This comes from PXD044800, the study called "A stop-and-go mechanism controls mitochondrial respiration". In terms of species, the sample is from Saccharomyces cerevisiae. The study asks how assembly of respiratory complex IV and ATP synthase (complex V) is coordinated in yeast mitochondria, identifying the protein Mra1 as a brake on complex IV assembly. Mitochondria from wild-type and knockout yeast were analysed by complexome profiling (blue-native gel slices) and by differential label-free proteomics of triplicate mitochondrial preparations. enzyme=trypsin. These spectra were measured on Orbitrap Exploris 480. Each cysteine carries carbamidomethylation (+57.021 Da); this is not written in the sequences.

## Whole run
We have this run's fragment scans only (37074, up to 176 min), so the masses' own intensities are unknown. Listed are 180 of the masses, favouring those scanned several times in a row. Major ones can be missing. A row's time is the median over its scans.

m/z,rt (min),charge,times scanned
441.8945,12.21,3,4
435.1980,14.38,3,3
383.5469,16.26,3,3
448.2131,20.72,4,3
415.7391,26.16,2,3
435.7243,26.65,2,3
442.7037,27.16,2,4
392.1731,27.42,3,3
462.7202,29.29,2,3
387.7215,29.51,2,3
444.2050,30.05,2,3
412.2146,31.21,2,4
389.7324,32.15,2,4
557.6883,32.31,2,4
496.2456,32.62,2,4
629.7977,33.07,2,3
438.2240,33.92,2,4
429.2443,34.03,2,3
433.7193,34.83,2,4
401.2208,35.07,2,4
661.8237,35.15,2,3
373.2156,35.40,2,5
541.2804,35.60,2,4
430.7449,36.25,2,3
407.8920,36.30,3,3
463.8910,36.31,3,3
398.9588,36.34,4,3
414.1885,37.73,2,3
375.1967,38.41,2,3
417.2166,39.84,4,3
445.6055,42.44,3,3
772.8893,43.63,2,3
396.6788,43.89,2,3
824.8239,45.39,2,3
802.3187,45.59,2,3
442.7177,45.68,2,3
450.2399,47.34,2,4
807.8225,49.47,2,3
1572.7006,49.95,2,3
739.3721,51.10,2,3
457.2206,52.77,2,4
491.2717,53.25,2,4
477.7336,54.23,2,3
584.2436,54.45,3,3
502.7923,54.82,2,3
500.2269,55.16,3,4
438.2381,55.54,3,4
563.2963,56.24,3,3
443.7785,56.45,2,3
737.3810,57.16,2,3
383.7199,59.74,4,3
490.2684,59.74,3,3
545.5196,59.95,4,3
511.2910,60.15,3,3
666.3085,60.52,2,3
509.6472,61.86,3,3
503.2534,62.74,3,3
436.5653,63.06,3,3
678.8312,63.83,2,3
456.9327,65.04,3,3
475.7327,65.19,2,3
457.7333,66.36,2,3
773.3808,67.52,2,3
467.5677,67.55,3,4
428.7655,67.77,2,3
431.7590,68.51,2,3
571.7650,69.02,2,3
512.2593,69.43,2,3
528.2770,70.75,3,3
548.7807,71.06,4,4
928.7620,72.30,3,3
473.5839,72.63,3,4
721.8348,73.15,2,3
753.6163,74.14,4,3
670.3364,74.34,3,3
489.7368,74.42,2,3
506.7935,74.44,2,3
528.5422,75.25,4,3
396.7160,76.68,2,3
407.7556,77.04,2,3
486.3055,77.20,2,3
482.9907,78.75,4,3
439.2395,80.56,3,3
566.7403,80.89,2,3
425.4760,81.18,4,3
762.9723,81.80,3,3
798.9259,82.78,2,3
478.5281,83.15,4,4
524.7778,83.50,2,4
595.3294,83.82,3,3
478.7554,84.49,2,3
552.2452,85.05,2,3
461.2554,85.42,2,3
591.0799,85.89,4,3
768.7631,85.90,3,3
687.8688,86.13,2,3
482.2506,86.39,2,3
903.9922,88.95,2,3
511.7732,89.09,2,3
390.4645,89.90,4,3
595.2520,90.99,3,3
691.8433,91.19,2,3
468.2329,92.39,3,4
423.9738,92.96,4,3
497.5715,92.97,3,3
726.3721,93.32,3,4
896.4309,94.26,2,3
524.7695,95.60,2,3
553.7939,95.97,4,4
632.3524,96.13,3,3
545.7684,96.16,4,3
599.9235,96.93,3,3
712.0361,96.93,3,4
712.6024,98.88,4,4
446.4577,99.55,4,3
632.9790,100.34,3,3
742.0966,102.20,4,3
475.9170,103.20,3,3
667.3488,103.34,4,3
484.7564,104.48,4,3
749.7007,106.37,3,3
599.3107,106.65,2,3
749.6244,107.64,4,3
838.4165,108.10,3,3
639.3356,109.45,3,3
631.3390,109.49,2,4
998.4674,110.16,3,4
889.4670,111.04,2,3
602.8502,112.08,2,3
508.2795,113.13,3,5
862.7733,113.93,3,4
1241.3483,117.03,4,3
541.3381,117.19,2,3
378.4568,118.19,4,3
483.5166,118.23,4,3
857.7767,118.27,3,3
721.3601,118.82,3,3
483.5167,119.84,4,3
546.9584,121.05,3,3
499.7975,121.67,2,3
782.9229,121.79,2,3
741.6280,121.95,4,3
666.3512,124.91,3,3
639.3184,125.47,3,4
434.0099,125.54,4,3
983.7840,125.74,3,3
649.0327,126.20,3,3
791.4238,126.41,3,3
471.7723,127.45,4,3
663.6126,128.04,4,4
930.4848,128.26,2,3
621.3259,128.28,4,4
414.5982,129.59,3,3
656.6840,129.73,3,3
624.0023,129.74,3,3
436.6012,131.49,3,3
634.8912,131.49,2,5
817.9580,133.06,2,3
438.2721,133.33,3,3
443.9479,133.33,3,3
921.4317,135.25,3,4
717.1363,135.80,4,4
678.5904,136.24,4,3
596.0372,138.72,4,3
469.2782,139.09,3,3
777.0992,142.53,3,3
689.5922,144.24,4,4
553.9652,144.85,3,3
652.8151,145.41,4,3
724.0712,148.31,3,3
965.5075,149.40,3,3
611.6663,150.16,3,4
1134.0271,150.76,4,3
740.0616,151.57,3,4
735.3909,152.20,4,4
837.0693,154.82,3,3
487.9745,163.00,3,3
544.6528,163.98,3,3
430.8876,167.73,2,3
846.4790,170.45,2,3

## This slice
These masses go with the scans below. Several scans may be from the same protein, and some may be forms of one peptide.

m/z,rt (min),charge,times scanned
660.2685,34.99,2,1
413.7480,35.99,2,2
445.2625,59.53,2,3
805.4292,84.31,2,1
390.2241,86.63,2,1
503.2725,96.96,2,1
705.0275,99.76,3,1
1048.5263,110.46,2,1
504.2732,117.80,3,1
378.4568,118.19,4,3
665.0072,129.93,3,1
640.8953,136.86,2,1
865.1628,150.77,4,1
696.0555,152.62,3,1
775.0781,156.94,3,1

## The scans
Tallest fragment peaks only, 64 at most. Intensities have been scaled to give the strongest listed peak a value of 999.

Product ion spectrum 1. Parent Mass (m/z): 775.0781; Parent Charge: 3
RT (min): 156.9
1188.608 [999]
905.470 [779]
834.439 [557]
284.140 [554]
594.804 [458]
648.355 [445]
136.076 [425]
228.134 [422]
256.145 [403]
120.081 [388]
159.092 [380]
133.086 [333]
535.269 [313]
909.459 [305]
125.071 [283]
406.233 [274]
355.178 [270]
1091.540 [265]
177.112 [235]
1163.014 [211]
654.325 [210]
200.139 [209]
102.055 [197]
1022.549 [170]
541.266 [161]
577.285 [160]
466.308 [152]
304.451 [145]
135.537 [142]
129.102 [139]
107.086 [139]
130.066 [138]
Proposed peptide: GGILGYYQGLIPWAWIEASTK 0.99
Assigned peaks:
immonium E: 102.055
y1-H2O: 129.102
immonium Y: 136.076
y3-H2O++: 159.092
a3: 200.139
b3: 228.134
int. PW-CO: 256.145
int. PW: 284.140
int. PWA: 355.178
y4: 406.233
y5: 535.269
y10++: 594.804
y6: 648.355
y7: 834.439
y8: 905.470
b9: 909.459
b10: 1022.549
y9: 1091.540
y10: 1188.608

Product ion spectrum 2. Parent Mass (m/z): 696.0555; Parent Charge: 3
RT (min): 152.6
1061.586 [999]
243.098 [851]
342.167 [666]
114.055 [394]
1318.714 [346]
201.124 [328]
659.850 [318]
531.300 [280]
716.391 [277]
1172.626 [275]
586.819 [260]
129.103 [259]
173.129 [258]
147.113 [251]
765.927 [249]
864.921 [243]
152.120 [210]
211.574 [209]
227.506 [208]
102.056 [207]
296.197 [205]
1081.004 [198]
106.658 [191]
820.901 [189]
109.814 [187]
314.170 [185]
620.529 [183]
Proposed peptide: [Acetyl]-AEVLTVLEQPNSIKDFLK 0.90
Assigned peaks:
immonium E: 102.056
b1: 114.055
y1-H2O: 129.103
y1: 147.113
int. TV-CO: 173.129
int. TV: 201.124
b2: 243.098
a3: 314.170
b3: 342.167
y9++: 531.300
y10-NH3++: 586.819
y11++: 659.850
y12++: 716.391
y13++: 765.927
y9: 1061.586
y10-NH3: 1172.626
y11: 1318.714

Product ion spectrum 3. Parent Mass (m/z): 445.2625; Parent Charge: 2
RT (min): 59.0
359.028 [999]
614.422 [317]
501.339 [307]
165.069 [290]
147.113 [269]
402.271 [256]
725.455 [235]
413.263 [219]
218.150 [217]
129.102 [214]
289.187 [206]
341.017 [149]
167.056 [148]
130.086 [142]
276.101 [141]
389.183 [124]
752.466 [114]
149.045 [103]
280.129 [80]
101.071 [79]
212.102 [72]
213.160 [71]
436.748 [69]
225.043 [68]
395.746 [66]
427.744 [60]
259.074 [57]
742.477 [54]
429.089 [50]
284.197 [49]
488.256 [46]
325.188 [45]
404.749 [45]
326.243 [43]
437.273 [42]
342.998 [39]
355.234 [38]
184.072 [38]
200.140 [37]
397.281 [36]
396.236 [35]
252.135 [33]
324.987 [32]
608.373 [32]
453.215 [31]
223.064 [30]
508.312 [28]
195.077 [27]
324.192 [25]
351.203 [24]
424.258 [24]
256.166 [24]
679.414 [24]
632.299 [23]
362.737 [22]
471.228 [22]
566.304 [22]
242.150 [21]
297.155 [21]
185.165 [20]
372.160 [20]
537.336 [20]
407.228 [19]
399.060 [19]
Proposed peptide: M[Oxidation]QLVLAAK 0.99
Assigned peaks:
immonium Q: 101.071
y1-H2O: 129.102
y1-NH3: 130.086
y1: 147.113
y2-H2O: 200.140
b2-CH4SO: 212.102
y2: 218.150
int. LAA: 256.166
b2-NH3: 259.074
b2: 276.101
int. VLA: 284.197
y3: 289.187
b3-CH4SO: 325.188
int. LVL: 326.243
int. VLAA: 355.234
b3-NH3: 372.160
b3: 389.183
int. LVLA: 397.281
y4: 402.271
prec-CH4SO++: 413.263
b4-CH4SO: 424.258
prec-NH3++: 436.748
b4-NH3: 471.228
b4: 488.256
y5: 501.339
b5-CH4SO: 537.336
b6-CH4SO: 608.373
y6: 614.422
b7-CH4SO: 679.414
y7-NH3: 725.455
y7: 742.477

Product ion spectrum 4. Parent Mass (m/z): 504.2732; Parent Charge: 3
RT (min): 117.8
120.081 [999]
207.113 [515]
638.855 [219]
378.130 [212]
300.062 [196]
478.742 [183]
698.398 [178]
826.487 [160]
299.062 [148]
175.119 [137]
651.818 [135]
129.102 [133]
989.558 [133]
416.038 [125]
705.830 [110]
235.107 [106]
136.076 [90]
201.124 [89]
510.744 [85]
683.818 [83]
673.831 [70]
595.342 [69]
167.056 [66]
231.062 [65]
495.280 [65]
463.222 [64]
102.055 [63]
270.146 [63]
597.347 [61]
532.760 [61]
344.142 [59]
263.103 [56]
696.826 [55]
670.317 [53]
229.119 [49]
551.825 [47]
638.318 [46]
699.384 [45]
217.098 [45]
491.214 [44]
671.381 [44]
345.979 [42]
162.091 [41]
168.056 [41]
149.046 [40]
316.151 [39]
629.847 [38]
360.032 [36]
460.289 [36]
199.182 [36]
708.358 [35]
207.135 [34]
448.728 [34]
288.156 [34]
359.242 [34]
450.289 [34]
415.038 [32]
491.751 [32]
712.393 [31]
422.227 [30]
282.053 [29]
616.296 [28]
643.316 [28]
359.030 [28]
Proposed peptide: SFSSLYKTFFKR 0.99
Assigned peaks:
immonium F: 120.081
immonium Y: 136.076
y1: 175.119
int. SL: 201.124
a2: 207.113
b2-H2O: 217.098
b2: 235.107
int. SSL-H2O: 270.146
int. SSL: 288.156
b8-H2O++: 448.728
y3: 450.289
y7++: 495.280
y8++: 551.825
y9++: 595.342
y4: 597.347
y10-H2O++: 629.847
y10++: 638.855
y5: 698.398
y11++: 712.393
y6: 826.487
y7: 989.558

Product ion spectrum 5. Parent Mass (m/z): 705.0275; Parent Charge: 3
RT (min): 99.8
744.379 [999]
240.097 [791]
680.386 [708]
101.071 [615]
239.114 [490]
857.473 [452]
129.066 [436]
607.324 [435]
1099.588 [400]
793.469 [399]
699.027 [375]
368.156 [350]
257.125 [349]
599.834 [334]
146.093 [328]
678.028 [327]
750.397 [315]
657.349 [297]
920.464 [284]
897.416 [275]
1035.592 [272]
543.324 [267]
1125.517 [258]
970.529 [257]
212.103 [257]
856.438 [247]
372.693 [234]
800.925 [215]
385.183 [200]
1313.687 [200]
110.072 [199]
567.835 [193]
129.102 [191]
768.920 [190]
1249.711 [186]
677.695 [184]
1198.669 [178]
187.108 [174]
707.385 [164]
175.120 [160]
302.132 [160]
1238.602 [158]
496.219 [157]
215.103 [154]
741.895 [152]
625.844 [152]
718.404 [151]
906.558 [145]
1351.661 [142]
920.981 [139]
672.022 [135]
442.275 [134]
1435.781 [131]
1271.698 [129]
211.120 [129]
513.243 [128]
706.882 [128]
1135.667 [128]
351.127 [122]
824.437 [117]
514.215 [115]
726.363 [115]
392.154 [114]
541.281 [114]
Proposed peptide: QQQQTSVDVELLHTM[Oxidation]LAR 0.99
Assigned peaks:
a1: 101.071
immonium H: 110.072
y1: 175.120
int. SV: 187.108
int. VD: 215.103
b2-H2O: 239.114
b2-NH3: 240.097
b2: 257.125
int. SVD: 302.132
b3-NH3: 368.156
y6++: 372.693
b3: 385.183
y4-CH4SO: 442.275
b4-NH3: 496.219
b4: 513.243
y5-CH4SO: 543.324
y10-CH4SO++: 567.835
y10++: 599.834
y5: 607.324
y11++: 657.349
y6-CH4SO: 680.386
prec-H2O+++: 699.027
y12++: 706.882
y12++ M+1: 707.385
y13-CH4SO++: 718.404
y6-H2O: 726.363
y13-NH3++: 741.895
y6: 744.379
y13++: 750.397
y14-CH4SO++: 768.920
y7-CH4SO: 793.469
y14++: 800.925
y15-NH3++: 856.438
y7: 857.473
b8-H2O: 897.416
y8-CH4SO: 906.558
y16-NH3++: 920.464
y9-CH4SO: 1035.592
y9: 1099.588
b10-H2O: 1125.517
y10: 1198.669
b11-H2O: 1238.602
y11: 1313.687

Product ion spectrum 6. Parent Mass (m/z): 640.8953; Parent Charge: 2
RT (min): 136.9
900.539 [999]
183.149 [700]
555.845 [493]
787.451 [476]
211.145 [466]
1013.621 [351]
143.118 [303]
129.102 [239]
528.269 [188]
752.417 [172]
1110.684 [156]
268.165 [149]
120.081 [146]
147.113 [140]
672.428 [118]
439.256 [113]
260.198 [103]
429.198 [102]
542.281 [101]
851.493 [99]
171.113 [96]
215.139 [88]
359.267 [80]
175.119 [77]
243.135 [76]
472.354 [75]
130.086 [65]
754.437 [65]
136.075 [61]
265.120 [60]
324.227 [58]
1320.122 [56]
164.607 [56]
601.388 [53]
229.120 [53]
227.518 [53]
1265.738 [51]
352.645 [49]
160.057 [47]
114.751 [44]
Proposed peptide: GLPLLDAELVIK 0.99
Assigned peaks:
y1-H2O: 129.102
y1-NH3: 130.086
a2: 143.118
y1: 147.113
b2: 171.113
int. LP-CO: 183.149
int. LP: 211.145
int. EL-CO: 215.139
int. LD: 229.120
int. EL: 243.135
y2: 260.198
b3: 268.165
int. LPL: 324.227
y3: 359.267
int. LDAE: 429.198
int. PLLD: 439.256
y4: 472.354
y10++: 555.845
y5: 601.388
y6: 672.428
y7: 787.451
y8: 900.539
y9: 1013.621
y10: 1110.684

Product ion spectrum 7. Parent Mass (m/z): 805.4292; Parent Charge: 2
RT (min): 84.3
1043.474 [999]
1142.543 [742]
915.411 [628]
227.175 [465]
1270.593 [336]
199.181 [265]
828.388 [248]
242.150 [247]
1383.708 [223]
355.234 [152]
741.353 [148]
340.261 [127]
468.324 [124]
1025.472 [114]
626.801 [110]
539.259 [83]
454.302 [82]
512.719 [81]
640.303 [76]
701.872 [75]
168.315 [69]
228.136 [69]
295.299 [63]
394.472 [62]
Proposed peptide: ILLQVQSSTTSYNR 0.99
Assigned peaks:
a2: 199.181
b2: 227.175
int. QV: 228.136
int. LQ: 242.150
b3: 340.261
int. LLQ: 355.234
int. LLQV: 454.302
b4: 468.324
y4: 539.259
y11-H2O++: 626.801
y5: 640.303
y6: 741.353
y7: 828.388
y8: 915.411
y9-H2O: 1025.472
y9: 1043.474
y10: 1142.543
y11: 1270.593
y12: 1383.708

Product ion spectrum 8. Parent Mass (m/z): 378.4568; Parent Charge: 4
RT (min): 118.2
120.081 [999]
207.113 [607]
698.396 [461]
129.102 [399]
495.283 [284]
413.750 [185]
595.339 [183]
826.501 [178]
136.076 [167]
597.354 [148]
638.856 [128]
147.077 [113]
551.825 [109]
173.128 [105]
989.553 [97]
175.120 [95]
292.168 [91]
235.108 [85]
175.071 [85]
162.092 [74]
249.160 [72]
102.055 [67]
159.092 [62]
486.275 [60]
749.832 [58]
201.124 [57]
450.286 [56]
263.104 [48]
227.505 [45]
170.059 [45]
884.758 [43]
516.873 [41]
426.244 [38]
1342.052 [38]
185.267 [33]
The same neutral mass as scan 4, in a different charge state and at about the same time. Recurring here: scan 4's y4, y5, y6, y7, y7++, y8++, y9++ and y10++.
Proposed peptide: SFSSLYKTFFKR 0.99
Assigned peaks:
immonium F: 120.081
immonium Y: 136.076
int. SS-CO: 147.077
int. SL-CO: 173.128
int. SS: 175.071
y1: 175.120
int. SL: 201.124
a2: 207.113
b2: 235.108
int. YK: 292.168
y6++: 413.750
y10+++: 426.244
y3: 450.286
y7-H2O++: 486.275
y7++: 495.283
y8++: 551.825
y9++: 595.339
y4: 597.354
y10++: 638.856
y5: 698.396
y6: 826.501
y7: 989.553

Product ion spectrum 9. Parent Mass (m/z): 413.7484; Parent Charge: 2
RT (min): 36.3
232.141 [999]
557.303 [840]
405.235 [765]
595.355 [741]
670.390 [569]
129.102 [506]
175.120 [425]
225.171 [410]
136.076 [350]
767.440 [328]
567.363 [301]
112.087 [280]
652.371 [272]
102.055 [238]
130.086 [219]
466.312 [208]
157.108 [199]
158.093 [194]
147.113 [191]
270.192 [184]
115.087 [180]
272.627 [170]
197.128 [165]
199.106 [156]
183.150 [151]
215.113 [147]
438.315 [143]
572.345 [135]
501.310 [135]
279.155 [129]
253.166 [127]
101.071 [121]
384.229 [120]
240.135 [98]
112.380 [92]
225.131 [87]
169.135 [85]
Proposed peptide: RLPVEGR 0.99
Assigned peaks:
immonium E: 102.055
immonium R-NH3: 112.087
y1-H2O: 157.108
y1-NH3: 158.093
int. PV-CO: 169.135
y1: 175.120
int. PV: 197.128
y2-NH3: 215.113
y2: 232.141
b2-NH3: 253.166
b2: 270.192
y5++: 279.155
prec-NH3++: 405.235
a4: 438.315
b4: 466.312
y5: 557.303
a5: 567.363
b5: 595.355
b6: 652.371
y6: 670.390

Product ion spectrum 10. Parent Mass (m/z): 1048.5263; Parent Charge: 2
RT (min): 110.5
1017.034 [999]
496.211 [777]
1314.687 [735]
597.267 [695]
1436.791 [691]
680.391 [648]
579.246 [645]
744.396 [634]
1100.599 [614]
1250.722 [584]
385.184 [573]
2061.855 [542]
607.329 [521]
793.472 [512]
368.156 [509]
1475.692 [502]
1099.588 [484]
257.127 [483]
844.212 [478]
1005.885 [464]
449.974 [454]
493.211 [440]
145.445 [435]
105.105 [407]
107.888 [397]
Compared with scan 5, the neutral mass is about 17.02 Da lighter. Recurring here: that scan's y5, y6 and y9. Shifted by that mass: scan 5's b3 to 368.156, b4 to 496.211.
Proposed peptide: [Gln->pyro-Glu]-QQQQTSVDVELLHTM[Oxidation]LAR 0.90
Assigned peaks:
b3: 368.156
int. QQQ: 385.184
b4: 496.211
b5-H2O: 579.246
b5: 597.267
y5: 607.329
y6: 744.396
y7-CH4SO: 793.472
y9: 1099.588
y9 M+1: 1100.599

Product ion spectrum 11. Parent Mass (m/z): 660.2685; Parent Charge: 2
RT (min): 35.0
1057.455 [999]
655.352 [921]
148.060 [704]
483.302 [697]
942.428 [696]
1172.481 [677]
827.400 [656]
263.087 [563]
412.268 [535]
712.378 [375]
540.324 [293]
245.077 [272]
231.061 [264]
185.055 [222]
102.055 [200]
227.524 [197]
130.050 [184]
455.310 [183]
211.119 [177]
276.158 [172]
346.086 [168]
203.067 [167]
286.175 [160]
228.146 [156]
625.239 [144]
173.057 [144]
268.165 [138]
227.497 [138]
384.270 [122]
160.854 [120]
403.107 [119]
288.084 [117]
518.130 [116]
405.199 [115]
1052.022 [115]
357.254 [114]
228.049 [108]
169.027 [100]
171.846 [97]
Proposed peptide: ARIAAGDGDDDDE 0.99
Assigned peaks:
immonium E: 102.055
y1-H2O: 130.050
y1: 148.060
int. GD: 173.057
int. DD-CO: 203.067
b2-NH3: 211.119
b2: 228.146
int. DD: 231.061
y2-H2O: 245.077
y2: 263.087
int. DGD: 288.084
int. DDD: 346.086
a4: 384.270
int. DGDD: 403.107
b9-H2O++: 405.199
b4: 412.268
a5: 455.310
b5: 483.302
b6: 540.324
b7: 655.352
b8: 712.378
b9: 827.400
b10: 942.428
b11: 1057.455
b12: 1172.481

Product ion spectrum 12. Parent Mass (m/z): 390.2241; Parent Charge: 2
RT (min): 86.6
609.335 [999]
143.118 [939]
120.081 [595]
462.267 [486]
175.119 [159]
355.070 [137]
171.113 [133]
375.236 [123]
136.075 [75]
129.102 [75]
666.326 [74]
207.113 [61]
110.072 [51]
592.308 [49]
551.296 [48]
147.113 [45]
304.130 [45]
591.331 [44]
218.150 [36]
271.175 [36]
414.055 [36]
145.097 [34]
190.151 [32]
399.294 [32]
Proposed peptide: GIFSSIR 0.95
Assigned peaks:
immonium F: 120.081
a2: 143.118
b2: 171.113
y1: 175.119
y2-NH3: 271.175
y3: 375.236
y4: 462.267
y5-NH3: 592.308
y5: 609.335

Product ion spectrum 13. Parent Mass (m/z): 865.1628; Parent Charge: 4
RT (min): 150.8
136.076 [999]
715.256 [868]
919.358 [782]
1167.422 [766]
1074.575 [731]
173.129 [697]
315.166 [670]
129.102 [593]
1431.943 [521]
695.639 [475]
Proposed peptide: SLGLNNFASGILGGVTGGVTQAYLTM[Oxidation]GFCTCM[Oxidation]K 0.60
Assigned peaks:
y1-H2O: 129.102
immonium Y: 136.076
a2: 173.129
int. GGVT: 315.166
y5: 715.256
y7: 919.358
b11: 1074.575
y9: 1167.422

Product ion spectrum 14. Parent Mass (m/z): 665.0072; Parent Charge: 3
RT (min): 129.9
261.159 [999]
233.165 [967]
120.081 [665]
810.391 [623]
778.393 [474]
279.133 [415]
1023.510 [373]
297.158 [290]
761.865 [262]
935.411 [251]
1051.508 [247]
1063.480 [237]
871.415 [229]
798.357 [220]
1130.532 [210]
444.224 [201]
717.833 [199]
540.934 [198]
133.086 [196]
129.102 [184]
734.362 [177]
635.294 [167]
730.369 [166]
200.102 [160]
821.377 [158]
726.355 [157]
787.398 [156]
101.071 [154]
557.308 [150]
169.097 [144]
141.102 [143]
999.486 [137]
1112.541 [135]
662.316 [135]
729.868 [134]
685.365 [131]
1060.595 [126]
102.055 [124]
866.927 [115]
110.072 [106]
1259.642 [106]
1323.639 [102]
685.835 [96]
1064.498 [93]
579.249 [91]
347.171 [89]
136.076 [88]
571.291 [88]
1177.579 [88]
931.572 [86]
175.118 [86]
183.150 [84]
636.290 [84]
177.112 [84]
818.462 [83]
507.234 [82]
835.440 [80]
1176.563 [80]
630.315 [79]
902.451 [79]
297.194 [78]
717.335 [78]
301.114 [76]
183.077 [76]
Proposed peptide: LFLPAQFLQHYQAM[Oxidation]NR 0.99
Assigned peaks:
immonium Q: 101.071
immonium H: 110.072
immonium F: 120.081
immonium Y: 136.076
int. PA-CO: 141.102
int. PA: 169.097
y1: 175.118
int. AQ: 200.102
a2: 233.165
b2: 261.159
int. PAQ: 297.158
int. AQF: 347.171
int. PAQF: 444.224
y4: 507.234
int. PAQFL: 557.308
y5-CH4SO: 571.291
y10-CH4SO++: 630.315
y5: 635.294
y10++: 662.316
int. PAQFLQ: 685.365
y11-NH3++: 717.833
y11++: 726.355
y12-CH4SO++: 729.868
y12-CH4SO++ M+1: 730.369
y6-CH4SO: 734.362
y12++: 761.865
y13-CH4SO++: 778.393
y6: 798.357
y13++: 810.391
y14++: 866.927
y7-CH4SO: 871.415
y7: 935.411
y8: 1063.480
y9: 1176.563
y10: 1323.639

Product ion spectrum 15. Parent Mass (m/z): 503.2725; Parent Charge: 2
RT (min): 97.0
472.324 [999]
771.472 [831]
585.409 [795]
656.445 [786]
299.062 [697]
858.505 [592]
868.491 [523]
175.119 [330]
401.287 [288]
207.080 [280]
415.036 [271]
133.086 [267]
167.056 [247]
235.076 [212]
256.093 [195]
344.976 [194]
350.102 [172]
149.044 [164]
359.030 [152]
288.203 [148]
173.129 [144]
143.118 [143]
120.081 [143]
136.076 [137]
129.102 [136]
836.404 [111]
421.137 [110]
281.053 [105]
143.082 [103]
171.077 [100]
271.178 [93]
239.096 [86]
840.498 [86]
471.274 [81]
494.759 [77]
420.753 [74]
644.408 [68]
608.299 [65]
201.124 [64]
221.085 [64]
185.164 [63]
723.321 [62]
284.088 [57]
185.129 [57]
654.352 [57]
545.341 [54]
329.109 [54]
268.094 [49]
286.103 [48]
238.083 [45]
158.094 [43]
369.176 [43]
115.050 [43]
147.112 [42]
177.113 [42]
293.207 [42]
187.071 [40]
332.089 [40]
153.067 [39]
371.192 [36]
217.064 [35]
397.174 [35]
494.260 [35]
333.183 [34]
Proposed peptide: M[Oxidation]SDALALLR 0.99
Assigned peaks:
y1-NH3: 158.094
b2-CH4SO: 171.077
y1: 175.119
int. AL: 185.129
int. DA: 187.071
a2: 207.080
b2-H2O: 217.064
b2: 235.076
y2-NH3: 271.178
b3-CH4SO: 286.103
y2: 288.203
y5++: 293.207
b3-H2O: 332.089
b3: 350.102
int. DALA: 371.192
y3: 401.287
y8-H2O++: 420.753
b4: 421.137
prec-CH4SO++: 471.274
y4: 472.324
prec-NH3++: 494.759
y5: 585.409
y6: 656.445
y7: 771.472
y8-H2O: 840.498
y8: 858.505

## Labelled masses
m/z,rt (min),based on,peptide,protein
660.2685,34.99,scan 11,ARIAAGDGDDDDE,QCR9
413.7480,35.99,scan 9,RLPVEGR,PET122
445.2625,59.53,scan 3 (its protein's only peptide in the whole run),M[Oxidation]QLVLAAK,OLI1 (rests on one peptide)
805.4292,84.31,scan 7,ILLQVQSSTTSYNR,YPR011C
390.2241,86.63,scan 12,GIFSSIR,YPR011C
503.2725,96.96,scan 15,M[Oxidation]SDALALLR,PET122
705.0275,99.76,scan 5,QQQQTSVDVELLHTM[Oxidation]LAR,PET122
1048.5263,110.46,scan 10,[Gln->pyro-Glu]-QQQQTSVDVELLHTM[Oxidation]LAR,PET122
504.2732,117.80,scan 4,SFSSLYKTFFKR,QCR9
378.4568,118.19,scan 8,SFSSLYKTFFKR,QCR9
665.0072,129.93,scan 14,LFLPAQFLQHYQAM[Oxidation]NR,PET122
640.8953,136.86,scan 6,GLPLLDAELVIK,PET122
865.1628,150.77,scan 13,SLGLNNFASGILGGVTGGVTQAYLTM[Oxidation]GFCTCM[Oxidation]K (uncertain),"YHM2, if the peptide is right"
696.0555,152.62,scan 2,[Acetyl]-AEVLTVLEQPNSIKDFLK,YPR011C
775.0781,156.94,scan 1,GGILGYYQGLIPWAWIEASTK,YHM2

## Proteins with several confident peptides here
- Scans 2, 7 and 12: 3 peptides of Uncharacterized mitochondrial carrier YPR011C (YPR011C, Q12251). These scans cover residues 2-19 and 48-68 of its 326 residues.
- Scans 4, 8 and 11: 2 peptides of Cytochrome b-c1 complex subunit 9, mitochondrial (QCR9, P22289). These scans cover residues 2-13 and 54-66 of its 66 residues.
- Scans 5, 6, 9, 10, 14 and 15: 5 peptides of Protein PET122, mitochondrial (PET122, P10355). These scans cover residues 26-52, 74-80, 95-110 and 235-246 of its 254 residues.